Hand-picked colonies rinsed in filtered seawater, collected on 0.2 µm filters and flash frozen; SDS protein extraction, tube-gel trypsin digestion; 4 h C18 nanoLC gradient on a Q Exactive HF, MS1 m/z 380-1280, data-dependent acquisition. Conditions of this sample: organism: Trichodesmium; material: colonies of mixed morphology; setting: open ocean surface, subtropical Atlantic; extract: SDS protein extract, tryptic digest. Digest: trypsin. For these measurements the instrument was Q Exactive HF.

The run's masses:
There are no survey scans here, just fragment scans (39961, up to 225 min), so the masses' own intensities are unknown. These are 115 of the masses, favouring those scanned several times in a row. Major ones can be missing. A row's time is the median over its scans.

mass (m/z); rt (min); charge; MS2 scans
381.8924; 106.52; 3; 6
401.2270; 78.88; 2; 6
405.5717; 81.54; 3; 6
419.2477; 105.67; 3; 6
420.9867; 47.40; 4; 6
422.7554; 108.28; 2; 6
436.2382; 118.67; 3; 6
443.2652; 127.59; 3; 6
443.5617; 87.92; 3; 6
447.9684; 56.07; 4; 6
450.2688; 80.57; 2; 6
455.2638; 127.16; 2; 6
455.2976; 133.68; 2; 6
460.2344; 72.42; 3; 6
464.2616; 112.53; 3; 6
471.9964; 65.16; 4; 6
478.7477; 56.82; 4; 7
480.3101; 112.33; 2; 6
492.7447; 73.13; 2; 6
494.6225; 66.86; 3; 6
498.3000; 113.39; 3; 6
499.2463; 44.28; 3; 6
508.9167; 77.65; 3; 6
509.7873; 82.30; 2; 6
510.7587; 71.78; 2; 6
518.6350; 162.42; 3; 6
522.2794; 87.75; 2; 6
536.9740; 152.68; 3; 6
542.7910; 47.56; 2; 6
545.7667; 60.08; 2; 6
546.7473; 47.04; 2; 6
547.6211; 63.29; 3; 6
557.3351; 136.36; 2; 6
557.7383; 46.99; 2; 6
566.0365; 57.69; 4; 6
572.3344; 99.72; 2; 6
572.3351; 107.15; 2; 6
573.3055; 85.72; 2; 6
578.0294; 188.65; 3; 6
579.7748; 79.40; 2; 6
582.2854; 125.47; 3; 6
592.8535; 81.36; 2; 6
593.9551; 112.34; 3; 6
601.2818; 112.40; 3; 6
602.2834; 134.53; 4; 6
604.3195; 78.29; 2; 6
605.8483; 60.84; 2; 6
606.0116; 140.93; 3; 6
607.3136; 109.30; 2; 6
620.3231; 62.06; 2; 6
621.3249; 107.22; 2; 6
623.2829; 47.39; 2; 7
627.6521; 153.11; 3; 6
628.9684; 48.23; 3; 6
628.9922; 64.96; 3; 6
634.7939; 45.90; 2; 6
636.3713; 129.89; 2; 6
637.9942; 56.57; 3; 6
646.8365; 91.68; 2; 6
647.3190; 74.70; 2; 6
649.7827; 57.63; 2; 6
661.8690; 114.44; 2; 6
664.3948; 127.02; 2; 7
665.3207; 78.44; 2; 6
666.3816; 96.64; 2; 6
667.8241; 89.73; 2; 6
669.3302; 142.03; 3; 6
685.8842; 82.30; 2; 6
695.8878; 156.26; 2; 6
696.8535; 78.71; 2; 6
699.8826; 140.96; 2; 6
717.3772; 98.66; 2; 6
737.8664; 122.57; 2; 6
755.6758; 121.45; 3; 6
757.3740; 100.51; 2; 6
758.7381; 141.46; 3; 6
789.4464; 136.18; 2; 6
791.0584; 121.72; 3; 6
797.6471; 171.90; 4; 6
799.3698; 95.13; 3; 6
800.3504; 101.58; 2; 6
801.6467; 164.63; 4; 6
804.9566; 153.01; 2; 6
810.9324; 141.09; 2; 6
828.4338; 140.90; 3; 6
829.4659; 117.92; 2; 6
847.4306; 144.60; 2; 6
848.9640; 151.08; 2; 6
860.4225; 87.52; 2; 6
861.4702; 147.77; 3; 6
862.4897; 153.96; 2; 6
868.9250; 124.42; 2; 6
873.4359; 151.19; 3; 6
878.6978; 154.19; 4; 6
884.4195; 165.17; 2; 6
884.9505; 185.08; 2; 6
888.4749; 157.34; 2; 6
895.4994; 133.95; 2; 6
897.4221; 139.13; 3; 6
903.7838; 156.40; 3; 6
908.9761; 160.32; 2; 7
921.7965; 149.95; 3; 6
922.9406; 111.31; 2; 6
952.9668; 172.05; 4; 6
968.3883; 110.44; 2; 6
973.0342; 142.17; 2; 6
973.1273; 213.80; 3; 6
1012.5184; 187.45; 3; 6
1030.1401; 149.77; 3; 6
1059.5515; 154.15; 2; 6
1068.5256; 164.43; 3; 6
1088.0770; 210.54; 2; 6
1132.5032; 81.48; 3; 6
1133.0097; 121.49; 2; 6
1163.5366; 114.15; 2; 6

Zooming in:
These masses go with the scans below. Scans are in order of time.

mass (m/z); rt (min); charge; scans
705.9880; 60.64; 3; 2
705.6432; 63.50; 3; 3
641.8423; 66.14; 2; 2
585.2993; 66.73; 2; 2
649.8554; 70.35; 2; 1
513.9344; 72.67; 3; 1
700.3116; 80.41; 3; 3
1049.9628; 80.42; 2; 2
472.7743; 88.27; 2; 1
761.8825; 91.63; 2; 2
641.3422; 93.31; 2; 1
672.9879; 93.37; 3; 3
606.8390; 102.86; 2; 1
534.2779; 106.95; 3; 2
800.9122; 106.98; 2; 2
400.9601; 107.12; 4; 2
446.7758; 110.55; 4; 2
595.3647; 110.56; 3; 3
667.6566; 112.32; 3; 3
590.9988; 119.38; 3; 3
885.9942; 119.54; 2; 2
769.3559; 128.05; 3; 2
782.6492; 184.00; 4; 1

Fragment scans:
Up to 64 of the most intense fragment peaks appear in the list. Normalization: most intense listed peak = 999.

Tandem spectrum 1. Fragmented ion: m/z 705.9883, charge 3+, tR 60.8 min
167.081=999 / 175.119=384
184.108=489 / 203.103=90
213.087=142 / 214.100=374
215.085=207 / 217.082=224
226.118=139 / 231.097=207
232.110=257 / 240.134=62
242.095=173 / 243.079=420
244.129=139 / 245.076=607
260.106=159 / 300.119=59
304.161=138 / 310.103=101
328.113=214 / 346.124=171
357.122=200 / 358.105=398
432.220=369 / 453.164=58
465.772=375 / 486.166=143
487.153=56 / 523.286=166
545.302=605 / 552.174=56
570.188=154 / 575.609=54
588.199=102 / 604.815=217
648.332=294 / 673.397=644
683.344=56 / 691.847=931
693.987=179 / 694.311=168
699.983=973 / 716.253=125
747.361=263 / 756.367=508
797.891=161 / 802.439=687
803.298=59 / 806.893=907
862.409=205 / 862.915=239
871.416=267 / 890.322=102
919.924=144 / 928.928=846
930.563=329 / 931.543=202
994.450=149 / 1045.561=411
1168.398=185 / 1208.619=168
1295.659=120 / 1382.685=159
What each peak is: 175.119 = y1 | 304.161 = y2 | 432.220 = y3 | 545.302 = y4 | 673.397 = y5 | 802.439 = y6 | 465.772 = y7++ | 1045.561 = y8 | 523.286 = y8++ | 1208.619 = y9 | 604.815 = y9++ | 1295.659 = y10 | 648.332 = y10++ | 1382.685 = y11 | 691.847 = y11++ | 928.928 = y15++ | 994.450 = y16++ | 260.106 = b2 | 919.924 = y15-H2O++ | 242.095 = b2-H2O | 243.079 = b2-NH3 | 716.253 = b6-H2O | 890.322 = b8-H2O | 1168.398 = b10-H2O | 232.110 = a2 | 699.983 = parent-H2O+++ | 203.103 = internal ET-CO | 213.087 = internal ET-H2O | 217.082 = internal TD | 231.097 = internal ET | 244.129 = internal DK | 328.113 = internal ETD-H2O | 346.124 = internal ETD | 453.164 = internal DSSY
Suggested sequence: QMEETDSSYDKEKLQER (99%)

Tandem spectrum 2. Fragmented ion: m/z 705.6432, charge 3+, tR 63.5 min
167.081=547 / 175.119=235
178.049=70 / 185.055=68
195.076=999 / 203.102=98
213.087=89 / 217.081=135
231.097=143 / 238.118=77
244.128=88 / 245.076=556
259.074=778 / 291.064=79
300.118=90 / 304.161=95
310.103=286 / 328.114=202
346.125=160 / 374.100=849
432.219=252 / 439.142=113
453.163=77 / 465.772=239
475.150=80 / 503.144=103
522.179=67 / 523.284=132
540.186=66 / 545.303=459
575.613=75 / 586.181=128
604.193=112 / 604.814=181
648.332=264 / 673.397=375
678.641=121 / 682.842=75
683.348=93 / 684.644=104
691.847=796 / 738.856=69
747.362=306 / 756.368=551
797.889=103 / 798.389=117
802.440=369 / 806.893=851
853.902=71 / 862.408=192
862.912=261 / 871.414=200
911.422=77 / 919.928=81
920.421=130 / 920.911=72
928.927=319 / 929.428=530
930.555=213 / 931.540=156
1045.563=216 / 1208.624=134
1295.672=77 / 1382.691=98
Relative to scan 1, this peptide measures about 1.04 Da lighter. The peaks in common include scan 1's y8, y8++, y9, y9++, y10++, y11, y11++ and y15++. Moved by the same mass: that scan's b2 to 259.074.
What each peak is: 175.119 = y1 | 304.161 = y2 | 432.219 = y3 | 545.303 = y4 | 673.397 = y5 | 802.440 = y6 | 465.772 = y7++ | 1045.563 = y8 | 523.284 = y8++ | 1208.624 = y9 | 604.814 = y9++ | 648.332 = y10++ | 1382.691 = y11 | 691.847 = y11++ | 928.927 = y15++ | 259.074 = b2 | 682.842 = y11-H2O++ | 919.928 = y15-H2O++ | 920.421 = y15-NH3++ | 195.076 = b2-CH4SO | 453.163 = b4-CH4SO | 328.114 = internal ETD-H2O | 346.125 = internal ETD | 683.348 = y11-H2O++ isotope | 929.428 = y15++ isotope
Suggested sequence: [Gln->pyro-Glu]-QM[Oxidation]EETDSSYDKEKLQER (99%)

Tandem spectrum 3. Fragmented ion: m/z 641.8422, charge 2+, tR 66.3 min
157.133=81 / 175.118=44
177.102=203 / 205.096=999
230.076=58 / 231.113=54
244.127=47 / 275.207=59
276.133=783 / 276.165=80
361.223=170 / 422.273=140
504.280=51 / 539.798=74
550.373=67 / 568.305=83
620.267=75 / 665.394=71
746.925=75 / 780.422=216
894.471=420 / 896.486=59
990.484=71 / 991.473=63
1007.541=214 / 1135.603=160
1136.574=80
What each peak is: 275.207 = y2 | 422.273 = y3 | 550.373 = y4 | 665.394 = y5 | 780.422 = y6 | 894.471 = y7 | 1007.541 = y8 | 504.280 = y8++ | 539.798 = y9++ | 1135.603 = y10 | 568.305 = y10++ | 205.096 = b2 | 276.133 = b3 | 1136.574 = b10 | 990.484 = b9-H2O | 177.102 = a2 | 230.076 = internal ND | 244.127 = internal DK
Suggested sequence: FGALNDDKFKK (99%)

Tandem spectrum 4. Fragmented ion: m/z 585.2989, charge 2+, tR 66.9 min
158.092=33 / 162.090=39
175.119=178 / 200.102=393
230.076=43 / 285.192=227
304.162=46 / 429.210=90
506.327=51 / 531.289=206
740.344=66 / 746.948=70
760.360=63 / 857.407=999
What each peak is: 175.119 = y1 | 304.162 = y2 | 531.289 = y4 | 760.360 = y6 | 857.407 = y7 | 429.210 = y7++ | 200.102 = b3 | 158.092 = y1-NH3 | 230.076 = internal ND
Suggested sequence: AAGIPNDNIER (99%)

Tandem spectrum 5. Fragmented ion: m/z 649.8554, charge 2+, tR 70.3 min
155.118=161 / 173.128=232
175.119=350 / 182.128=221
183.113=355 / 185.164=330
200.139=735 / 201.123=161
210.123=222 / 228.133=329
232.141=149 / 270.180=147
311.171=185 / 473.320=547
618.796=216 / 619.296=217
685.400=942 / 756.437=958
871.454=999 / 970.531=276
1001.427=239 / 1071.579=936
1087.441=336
What each peak is: 175.119 = y1 | 232.141 = y2 | 473.320 = y4 | 685.400 = y6 | 756.437 = y7 | 871.454 = y8 | 970.531 = y9 | 1071.579 = y10 | 228.133 = b2 | 210.123 = b2-H2O | 311.171 = b3-H2O | 200.139 = a2 | 173.128 = internal VT-CO | 183.113 = internal VT-H2O | 201.123 = internal VT
Suggested sequence: QVTVDAPDIKGR (99%)

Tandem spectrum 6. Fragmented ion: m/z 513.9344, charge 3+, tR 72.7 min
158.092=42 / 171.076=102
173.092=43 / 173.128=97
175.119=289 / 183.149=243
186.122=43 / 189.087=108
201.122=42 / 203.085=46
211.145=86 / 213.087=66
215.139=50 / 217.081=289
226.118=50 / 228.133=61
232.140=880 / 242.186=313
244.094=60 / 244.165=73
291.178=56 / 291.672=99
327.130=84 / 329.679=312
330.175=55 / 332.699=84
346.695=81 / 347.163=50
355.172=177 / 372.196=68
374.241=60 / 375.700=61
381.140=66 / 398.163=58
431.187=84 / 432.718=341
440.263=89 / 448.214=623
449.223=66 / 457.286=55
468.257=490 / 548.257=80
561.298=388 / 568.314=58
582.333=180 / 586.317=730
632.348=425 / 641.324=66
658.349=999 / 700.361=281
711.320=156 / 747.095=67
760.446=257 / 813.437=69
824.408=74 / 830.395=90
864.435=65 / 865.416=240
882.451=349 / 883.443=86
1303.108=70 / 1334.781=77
What each peak is: 175.119 = y1 | 232.140 = y2 | 347.163 = y3 | 448.214 = y4 | 561.298 = y5 | 658.349 = y6 | 329.679 = y6++ | 830.395 = y8 | 372.196 = b3 | 582.333 = b5 | 291.672 = b5++ | 158.092 = y1-NH3 | 431.187 = y4-NH3 | 641.324 = y6-NH3 | 355.172 = b3-NH3 | 468.257 = b4-NH3 | 346.695 = b6-H2O++ | 375.700 = b7-NH3++ | 864.435 = b8-H2O | 865.416 = b8-NH3 | 432.718 = b8-H2O++ | 183.149 = internal LP-CO | 189.087 = internal TD-CO | 211.145 = internal LP | 213.087 = internal DP | 215.139 = internal IT | 217.081 = internal TD | 226.118 = internal PQ | 398.163 = internal PQGD
Suggested sequence: QSRLPQGDPITDGR (99%)

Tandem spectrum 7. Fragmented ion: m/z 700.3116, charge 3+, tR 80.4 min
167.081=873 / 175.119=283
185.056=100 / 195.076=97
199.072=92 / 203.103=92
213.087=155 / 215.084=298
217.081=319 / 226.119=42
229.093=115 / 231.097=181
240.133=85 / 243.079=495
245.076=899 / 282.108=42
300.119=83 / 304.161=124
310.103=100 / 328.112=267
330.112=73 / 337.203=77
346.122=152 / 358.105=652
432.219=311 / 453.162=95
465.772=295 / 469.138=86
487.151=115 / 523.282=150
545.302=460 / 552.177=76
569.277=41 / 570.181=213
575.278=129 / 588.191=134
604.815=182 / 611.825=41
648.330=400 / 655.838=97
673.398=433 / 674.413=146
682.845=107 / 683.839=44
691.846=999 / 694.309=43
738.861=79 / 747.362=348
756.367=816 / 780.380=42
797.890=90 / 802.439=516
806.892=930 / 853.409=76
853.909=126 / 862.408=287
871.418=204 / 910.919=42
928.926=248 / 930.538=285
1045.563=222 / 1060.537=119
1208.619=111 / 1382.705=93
Against scan 2, the neutral mass is about 15.99 Da lighter. Recurring here: scan 2's y7++, y8, y8++, y9, y9++, y10++, y11++ and y15++. Shifted by that mass: scan 2's b2 to 243.079.
What each peak is: 175.119 = y1 | 304.161 = y2 | 432.219 = y3 | 545.302 = y4 | 673.398 = y5 | 337.203 = y5++ | 802.439 = y6 | 930.538 = y7 | 465.772 = y7++ | 1045.563 = y8 | 523.282 = y8++ | 1208.619 = y9 | 604.815 = y9++ | 648.330 = y10++ | 691.846 = y11++ | 928.926 = y15++ | 243.079 = b2 | 682.845 = y11-H2O++ | 215.084 = a2 | 694.309 = parent-H2O+++ | 199.072 = internal TD-H2O | 203.103 = internal ET-CO | 213.087 = internal ET-H2O | 217.081 = internal TD | 231.097 = internal ET | 328.112 = internal ETD-H2O | 346.122 = internal ETD | 453.162 = internal DSSY
Suggested sequence: [Gln->pyro-Glu]-QMEETDSSYDKEKLQER (99%)

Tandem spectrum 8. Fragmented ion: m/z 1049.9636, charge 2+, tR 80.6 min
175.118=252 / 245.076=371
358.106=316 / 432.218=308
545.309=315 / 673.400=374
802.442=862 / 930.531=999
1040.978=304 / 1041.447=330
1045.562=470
The same neutral mass as scan 7, at another charge and at about the same time. Recurring here: that scan's y1, y3, y4, y5, y6, y7 and y8.
What each peak is: 175.118 = y1 | 432.218 = y3 | 545.309 = y4 | 673.400 = y5 | 802.442 = y6 | 930.531 = y7 | 1045.562 = y8 | 1040.978 = parent-H2O++ | 1041.447 = parent-NH3++
Suggested sequence: [Gln->pyro-Glu]-QMEETDSSYDKEKLQER (90%)

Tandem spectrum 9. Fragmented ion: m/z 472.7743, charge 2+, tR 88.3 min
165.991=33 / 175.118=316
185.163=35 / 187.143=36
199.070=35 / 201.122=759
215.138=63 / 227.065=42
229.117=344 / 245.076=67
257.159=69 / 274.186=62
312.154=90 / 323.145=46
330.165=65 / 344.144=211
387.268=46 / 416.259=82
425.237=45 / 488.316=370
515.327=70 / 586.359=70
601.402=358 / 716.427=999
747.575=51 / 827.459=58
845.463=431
What each peak is: nothing assigned
Suggested sequence: no confident match

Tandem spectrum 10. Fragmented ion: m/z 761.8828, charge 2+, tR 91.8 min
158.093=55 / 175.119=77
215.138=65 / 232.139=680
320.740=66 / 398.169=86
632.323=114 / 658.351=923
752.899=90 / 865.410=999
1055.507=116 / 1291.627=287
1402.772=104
Relative to scan 6, the neutral mass is about 17.03 Da lighter. Recurring here: scan 6's y1, y2 and y6.
What each peak is: 175.119 = y1 | 232.139 = y2 | 658.351 = y6 | 1055.507 = y10 | 865.410 = b8 | 1291.627 = b12 | 158.093 = y1-NH3 | 215.138 = internal IT | 398.169 = internal PQGD
Suggested sequence: [Gln->pyro-Glu]-QSRLPQGDPITDGR (90%)

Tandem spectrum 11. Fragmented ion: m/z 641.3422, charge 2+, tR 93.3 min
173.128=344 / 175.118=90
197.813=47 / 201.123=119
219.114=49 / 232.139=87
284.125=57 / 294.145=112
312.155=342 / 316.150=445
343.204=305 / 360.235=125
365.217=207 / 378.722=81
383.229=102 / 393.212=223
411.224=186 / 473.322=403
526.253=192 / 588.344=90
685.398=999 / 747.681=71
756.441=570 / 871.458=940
Compared with scan 5, this peptide measures about 17.03 Da lighter. Shared peaks include scan 5's y1, y2, y4, y6, y7 and y8.
What each peak is: 175.118 = y1 | 232.139 = y2 | 360.235 = y3 | 473.322 = y4 | 588.344 = y5 | 685.398 = y6 | 343.204 = y6++ | 756.441 = y7 | 378.722 = y7++ | 871.458 = y8 | 312.155 = b3 | 411.224 = b4 | 526.253 = b5 | 294.145 = b3-H2O | 393.212 = b4-H2O | 383.229 = a4 | 173.128 = internal VT-CO | 201.123 = internal VT | 284.125 = internal DAP | 316.150 = internal TVD
Suggested sequence: [Gln->pyro-Glu]-QVTVDAPDIKGR (99%)

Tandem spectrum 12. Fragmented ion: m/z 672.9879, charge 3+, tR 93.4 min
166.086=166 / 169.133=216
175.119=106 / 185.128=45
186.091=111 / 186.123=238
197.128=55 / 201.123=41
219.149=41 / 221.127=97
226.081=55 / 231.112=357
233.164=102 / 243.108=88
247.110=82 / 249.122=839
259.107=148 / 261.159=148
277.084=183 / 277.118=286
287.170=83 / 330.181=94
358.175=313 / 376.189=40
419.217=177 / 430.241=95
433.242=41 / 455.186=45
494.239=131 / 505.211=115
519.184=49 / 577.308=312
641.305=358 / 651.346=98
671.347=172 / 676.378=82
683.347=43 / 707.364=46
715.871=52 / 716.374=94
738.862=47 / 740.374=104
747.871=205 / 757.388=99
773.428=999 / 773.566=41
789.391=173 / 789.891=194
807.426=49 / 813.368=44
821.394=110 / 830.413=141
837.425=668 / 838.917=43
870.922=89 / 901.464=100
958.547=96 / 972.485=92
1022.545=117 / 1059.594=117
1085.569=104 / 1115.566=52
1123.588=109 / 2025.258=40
What each peak is: 175.119 = y1 | 494.239 = y4 | 641.305 = y5 | 740.374 = y6 | 837.425 = y7 | 419.217 = y7++ | 1022.545 = y9 | 1123.588 = y10 | 683.347 = y12++ | 747.871 = y13++ | 821.394 = y14++ | 870.922 = y15++ | 277.118 = b2 | 376.189 = b3 | 430.241 = y4-CH4SO | 577.308 = y5-CH4SO | 676.378 = y6-CH4SO | 773.428 = y7-CH4SO | 958.547 = y9-CH4SO | 1059.594 = y10-CH4SO | 651.346 = y12-CH4SO++ | 715.871 = y13-CH4SO++ | 738.862 = y13-H2O++ | 789.391 = y14-CH4SO++ | 838.917 = y15-CH4SO++ | 259.107 = b2-H2O | 358.175 = b3-H2O | 505.211 = b4-H2O | 249.122 = a2 | 169.133 = internal PV-CO | 186.123 = internal GK | 197.128 = internal PV | 243.108 = internal NQ | 247.110 = internal VM[Oxidation] | 277.084 = internal M[Oxidation]E | 287.170 = internal TGK | 519.184 = internal M[Oxidation]ENQ | 789.891 = y14-CH4SO++ isotope
Suggested sequence: EFVM[Oxidation]ENQTGKPVFTAM[Oxidation]R (99%)

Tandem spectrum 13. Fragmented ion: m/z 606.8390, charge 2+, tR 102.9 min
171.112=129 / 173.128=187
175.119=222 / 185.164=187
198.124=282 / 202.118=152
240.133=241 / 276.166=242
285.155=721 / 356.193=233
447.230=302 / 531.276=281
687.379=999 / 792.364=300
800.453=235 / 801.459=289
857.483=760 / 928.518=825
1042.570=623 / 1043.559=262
What each peak is: 175.119 = y1 | 687.379 = y7 | 857.483 = y9 | 928.518 = y10 | 1042.570 = y11 | 171.112 = b1 | 285.155 = b2 | 356.193 = b3
Suggested sequence: [Carbamidomethyl]-LNAGLGSLGTPR (85%)

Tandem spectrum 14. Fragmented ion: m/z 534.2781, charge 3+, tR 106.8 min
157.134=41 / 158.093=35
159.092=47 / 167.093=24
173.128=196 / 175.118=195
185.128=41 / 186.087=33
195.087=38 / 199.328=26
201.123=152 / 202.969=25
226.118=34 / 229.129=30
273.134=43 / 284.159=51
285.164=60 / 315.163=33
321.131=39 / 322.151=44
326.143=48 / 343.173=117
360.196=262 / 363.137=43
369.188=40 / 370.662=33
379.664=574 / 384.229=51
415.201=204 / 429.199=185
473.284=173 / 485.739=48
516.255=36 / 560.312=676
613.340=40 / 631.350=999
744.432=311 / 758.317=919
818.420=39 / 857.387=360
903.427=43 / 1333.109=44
What each peak is: 175.118 = y1 | 360.196 = y3 | 473.284 = y4 | 560.312 = y5 | 631.350 = y6 | 744.432 = y7 | 195.087 = b2 | 322.151 = b5++ | 758.317 = b6 | 379.664 = b6++ | 857.387 = b7 | 429.199 = b7++ | 485.739 = b8++ | 158.093 = y1-NH3 | 229.129 = y2-NH3 | 343.173 = y3-NH3 | 613.340 = y6-H2O | 370.662 = b6-H2O++ | 167.093 = a2 | 157.134 = internal LA-CO | 173.128 = internal SI-CO | 185.128 = internal LA | 186.087 = internal NA | 201.123 = internal SI | 315.163 = internal SIN
Suggested sequence: GHRYEDVLASINAR (99%)

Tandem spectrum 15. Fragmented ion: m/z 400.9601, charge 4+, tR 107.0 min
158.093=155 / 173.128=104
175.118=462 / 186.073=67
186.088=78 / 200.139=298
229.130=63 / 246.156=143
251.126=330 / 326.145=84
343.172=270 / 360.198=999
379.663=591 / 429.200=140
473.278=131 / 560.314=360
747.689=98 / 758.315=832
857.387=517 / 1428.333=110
Same neutral mass as scan 14, at another charge and at about the same time. Recurring here: scan 14's b6, b6++, b7, b7++, y1, y3, y4 and y5.
What each peak is: 175.118 = y1 | 246.156 = y2 | 360.198 = y3 | 473.278 = y4 | 560.314 = y5 | 758.315 = b6 | 379.663 = b6++ | 857.387 = b7 | 429.200 = b7++ | 158.093 = y1-NH3 | 229.130 = y2-NH3 | 343.172 = y3-NH3 | 186.088 = internal NA
Suggested sequence: GHRYEDVLASINAR (99%)

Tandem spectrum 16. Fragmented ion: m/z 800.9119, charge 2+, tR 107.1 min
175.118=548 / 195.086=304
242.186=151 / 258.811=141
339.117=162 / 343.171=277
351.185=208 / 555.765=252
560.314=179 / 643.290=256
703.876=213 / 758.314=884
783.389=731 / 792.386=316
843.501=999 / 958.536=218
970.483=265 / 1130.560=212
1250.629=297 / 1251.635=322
Same neutral mass as scan 15, at another charge and at about the same time. Recurring here: scan 15's b6, y1 and y5.
What each peak is: 175.118 = y1 | 560.314 = y5 | 843.501 = y8 | 958.536 = y9 | 1250.629 = y11 | 703.876 = y12++ | 195.086 = b2 | 351.185 = b3 | 643.290 = b5 | 758.314 = b6 | 970.483 = b8 | 343.171 = y3-NH3 | 555.765 = b10-H2O++ | 792.386 = parent-NH3++ | 1251.635 = y11 isotope
Suggested sequence: GHRYEDVLASINAR (99%)

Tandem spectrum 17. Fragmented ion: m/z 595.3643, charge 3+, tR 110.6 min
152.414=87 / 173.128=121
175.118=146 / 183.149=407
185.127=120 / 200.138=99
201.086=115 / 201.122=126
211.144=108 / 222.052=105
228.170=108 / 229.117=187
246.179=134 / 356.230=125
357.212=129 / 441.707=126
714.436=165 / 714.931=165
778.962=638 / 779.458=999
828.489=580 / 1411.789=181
What each peak is: 246.179 = y2 | 714.436 = y12++ | 778.962 = y13++ | 828.489 = y14++ | 228.170 = b2 | 357.212 = b3 | 356.230 = y3-H2O | 211.144 = b2-NH3 | 714.931 = y12++ isotope | 779.458 = y13++ isotope
Suggested sequence: KVEAIIRPFKLDQVK (90%)

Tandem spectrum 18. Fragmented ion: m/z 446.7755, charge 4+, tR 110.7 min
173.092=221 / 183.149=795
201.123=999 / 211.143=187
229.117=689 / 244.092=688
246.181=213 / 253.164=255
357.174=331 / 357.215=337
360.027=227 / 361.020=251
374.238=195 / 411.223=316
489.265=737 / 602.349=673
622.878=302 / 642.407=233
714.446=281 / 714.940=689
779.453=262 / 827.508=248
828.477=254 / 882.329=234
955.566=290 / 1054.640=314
Same neutral mass as scan 17, in a different charge state and at about the same time. Recurring here: scan 17's b3, y2 and y12++.
What each peak is: 246.181 = y2 | 374.238 = y3 | 489.265 = y4 | 602.349 = y5 | 714.446 = y12++ | 357.215 = b3 | 1054.640 = b9 | 211.143 = b2-NH3 | 411.223 = b4-NH3 | 357.174 = internal LDQ
Suggested sequence: KVEAIIRPFKLDQVK (90%)

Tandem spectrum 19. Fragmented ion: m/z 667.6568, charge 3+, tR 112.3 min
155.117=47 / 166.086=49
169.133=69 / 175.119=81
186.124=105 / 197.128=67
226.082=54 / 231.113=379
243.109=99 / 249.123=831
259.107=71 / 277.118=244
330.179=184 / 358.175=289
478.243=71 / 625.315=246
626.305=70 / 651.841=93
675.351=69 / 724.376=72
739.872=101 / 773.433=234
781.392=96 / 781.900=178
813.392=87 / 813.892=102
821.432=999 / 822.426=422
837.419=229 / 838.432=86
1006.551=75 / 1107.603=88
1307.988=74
Against scan 12, this peptide measures about 15.99 Da lighter. Shared peaks include that scan's b2 and y1. Moved by the same mass: scan 12's y4 to 478.243, y5 to 625.315, y6 to 724.376, y7 to 821.432, y9 to 1006.551.
What each peak is: 175.119 = y1 | 478.243 = y4 | 625.315 = y5 | 724.376 = y6 | 821.432 = y7 | 1006.551 = y9 | 1107.603 = y10 | 675.351 = y12++ | 739.872 = y13++ | 813.392 = y14++ | 277.118 = b2 | 231.113 = y4-NH3++ | 781.392 = y14-CH4SO++ | 259.107 = b2-H2O | 358.175 = b3-H2O | 249.123 = a2 | 169.133 = internal PV-CO | 186.124 = internal GK | 197.128 = internal PV | 243.109 = internal NQ | 781.900 = y14-CH4SO++ isotope | 813.892 = y14++ isotope
Suggested sequence: EFVM[Oxidation]ENQTGKPVFTAMR (99%)

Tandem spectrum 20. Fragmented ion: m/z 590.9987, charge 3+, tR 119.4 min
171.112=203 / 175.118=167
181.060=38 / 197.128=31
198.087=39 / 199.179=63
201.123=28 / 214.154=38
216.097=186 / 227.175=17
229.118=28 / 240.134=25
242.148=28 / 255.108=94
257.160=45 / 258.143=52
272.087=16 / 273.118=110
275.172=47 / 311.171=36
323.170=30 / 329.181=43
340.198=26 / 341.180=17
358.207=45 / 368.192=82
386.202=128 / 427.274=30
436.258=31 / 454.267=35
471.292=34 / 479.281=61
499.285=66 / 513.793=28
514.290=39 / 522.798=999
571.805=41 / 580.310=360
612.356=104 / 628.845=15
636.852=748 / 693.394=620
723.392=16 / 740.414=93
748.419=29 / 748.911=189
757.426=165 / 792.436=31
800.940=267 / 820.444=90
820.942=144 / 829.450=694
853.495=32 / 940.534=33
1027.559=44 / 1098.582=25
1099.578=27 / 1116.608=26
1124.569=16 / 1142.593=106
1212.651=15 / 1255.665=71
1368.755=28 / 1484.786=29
What each peak is: 175.118 = y1 | 479.281 = y8++ | 522.798 = y9++ | 580.310 = y10++ | 636.852 = y11++ | 693.394 = y12++ | 757.426 = y13++ | 800.940 = y14++ | 829.450 = y15++ | 171.112 = b2 | 258.143 = b3 | 386.202 = b4 | 499.285 = b5 | 1142.593 = b11 | 427.274 = y3-NH3 | 612.356 = y5-NH3 | 740.414 = y6-NH3 | 853.495 = y7-NH3 | 940.534 = y8-NH3 | 1027.559 = y9-NH3 | 513.793 = y9-H2O++ | 1255.665 = y11-NH3 | 1368.755 = y12-NH3 | 748.419 = y13-H2O++ | 748.911 = y13-NH3++ | 820.444 = y15-H2O++ | 820.942 = y15-NH3++ | 240.134 = b3-H2O | 368.192 = b4-H2O | 358.207 = a4 | 471.292 = a5 | 198.087 = internal SQ-H2O | 199.179 = internal II-CO | 201.123 = internal SL | 214.154 = internal QI-CO | 216.097 = internal SQ | 227.175 = internal II | 229.118 = internal ID | 242.148 = internal QI | 255.108 = internal GSQ-H2O | 273.118 = internal GSQ | 311.171 = internal SQI-H2O | 329.181 = internal SQI
Suggested sequence: IGSQIIDSSLQGQLRR (99%)

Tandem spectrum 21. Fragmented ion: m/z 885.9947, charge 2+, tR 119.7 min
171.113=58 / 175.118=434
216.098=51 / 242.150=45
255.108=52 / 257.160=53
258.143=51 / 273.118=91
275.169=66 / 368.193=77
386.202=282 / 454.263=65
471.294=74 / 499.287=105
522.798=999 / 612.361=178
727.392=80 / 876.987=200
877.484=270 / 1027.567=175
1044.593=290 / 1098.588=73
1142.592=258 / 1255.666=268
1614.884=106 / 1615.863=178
Same neutral mass as scan 20, in a different charge state and at about the same time. Shared peaks include that scan's b2, b3, b4, b5, b11, y1 and y9++.
What each peak is: 175.118 = y1 | 1044.593 = y9 | 522.798 = y9++ | 171.113 = b2 | 258.143 = b3 | 386.202 = b4 | 499.287 = b5 | 612.361 = b6 | 727.392 = b7 | 1142.592 = b11 | 1027.567 = y9-NH3 | 1255.666 = y11-NH3 | 368.193 = b4-H2O | 471.294 = a5 | 876.987 = parent-H2O++ | 877.484 = parent-NH3++ | 216.098 = internal SQ | 242.150 = internal QI | 255.108 = internal GSQ-H2O | 273.118 = internal GSQ
Suggested sequence: IGSQIIDSSLQGQLRR (99%)

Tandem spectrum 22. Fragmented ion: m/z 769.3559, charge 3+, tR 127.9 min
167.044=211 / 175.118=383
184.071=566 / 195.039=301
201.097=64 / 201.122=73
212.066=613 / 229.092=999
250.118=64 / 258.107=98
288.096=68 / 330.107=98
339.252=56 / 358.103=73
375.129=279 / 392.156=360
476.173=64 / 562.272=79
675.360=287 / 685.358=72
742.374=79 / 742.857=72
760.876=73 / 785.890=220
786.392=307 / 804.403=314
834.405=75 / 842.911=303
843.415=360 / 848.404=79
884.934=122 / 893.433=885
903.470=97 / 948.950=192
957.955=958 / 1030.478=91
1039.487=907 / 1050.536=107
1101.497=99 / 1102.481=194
What each peak is: 175.118 = y1 | 562.272 = y4 | 675.360 = y5 | 804.403 = y6 | 903.470 = y7 | 1050.536 = y8 | 685.358 = y10++ | 742.374 = y11++ | 785.890 = y12++ | 842.911 = y13++ | 893.433 = y14++ | 957.955 = y15++ | 1039.487 = y16++ | 229.092 = b2 | 392.156 = b3 | 786.392 = y6-H2O | 834.405 = y13-NH3++ | 884.934 = y14-NH3++ | 948.950 = y15-H2O++ | 1030.478 = y16-H2O++ | 212.066 = b2-NH3 | 375.129 = b3-NH3 | 201.097 = a2 | 843.415 = y13++ isotope
Suggested sequence: NNYETNSNYRFVELC[Carbamidomethyl]VQR (99%)

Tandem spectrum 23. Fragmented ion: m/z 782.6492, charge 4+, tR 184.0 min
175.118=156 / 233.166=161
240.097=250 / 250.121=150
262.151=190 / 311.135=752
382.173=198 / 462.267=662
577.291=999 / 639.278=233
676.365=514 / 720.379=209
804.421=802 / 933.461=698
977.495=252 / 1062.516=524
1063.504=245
What each peak is: 175.118 = y1 | 262.151 = y2 | 462.267 = y4 | 577.291 = y5 | 676.365 = y6 | 804.421 = y7 | 933.461 = y8 | 1062.516 = y9 | 240.097 = b2-H2O | 311.135 = b3-H2O | 382.173 = b4-H2O | 639.278 = b6-H2O
Suggested sequence: EQAAQEIEKQKEVALEQLEEQVDSLSR (90%)

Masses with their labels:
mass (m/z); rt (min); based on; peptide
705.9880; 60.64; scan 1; QMEETDSSYDKEKLQER
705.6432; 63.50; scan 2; [Gln->pyro-Glu]-QM[Oxidation]EETDSSYDKEKLQER
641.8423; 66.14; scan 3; FGALNDDKFKK
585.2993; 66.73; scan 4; AAGIPNDNIER
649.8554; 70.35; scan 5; QVTVDAPDIKGR
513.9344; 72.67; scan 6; QSRLPQGDPITDGR
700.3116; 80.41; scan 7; [Gln->pyro-Glu]-QMEETDSSYDKEKLQER
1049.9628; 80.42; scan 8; [Gln->pyro-Glu]-QMEETDSSYDKEKLQER
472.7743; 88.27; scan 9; unlabelled
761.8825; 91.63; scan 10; [Gln->pyro-Glu]-QSRLPQGDPITDGR
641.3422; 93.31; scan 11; [Gln->pyro-Glu]-QVTVDAPDIKGR
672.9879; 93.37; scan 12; EFVM[Oxidation]ENQTGKPVFTAM[Oxidation]R
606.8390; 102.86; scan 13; [Carbamidomethyl]-LNAGLGSLGTPR
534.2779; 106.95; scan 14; GHRYEDVLASINAR
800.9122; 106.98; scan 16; GHRYEDVLASINAR
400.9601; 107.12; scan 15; GHRYEDVLASINAR
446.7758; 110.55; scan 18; KVEAIIRPFKLDQVK
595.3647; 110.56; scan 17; KVEAIIRPFKLDQVK
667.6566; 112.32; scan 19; EFVM[Oxidation]ENQTGKPVFTAMR
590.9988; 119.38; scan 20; IGSQIIDSSLQGQLRR
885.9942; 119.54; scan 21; IGSQIIDSSLQGQLRR
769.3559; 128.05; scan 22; NNYETNSNYRFVELC[Carbamidomethyl]VQR
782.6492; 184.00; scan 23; EQAAQEIEKQKEVALEQLEEQVDSLSR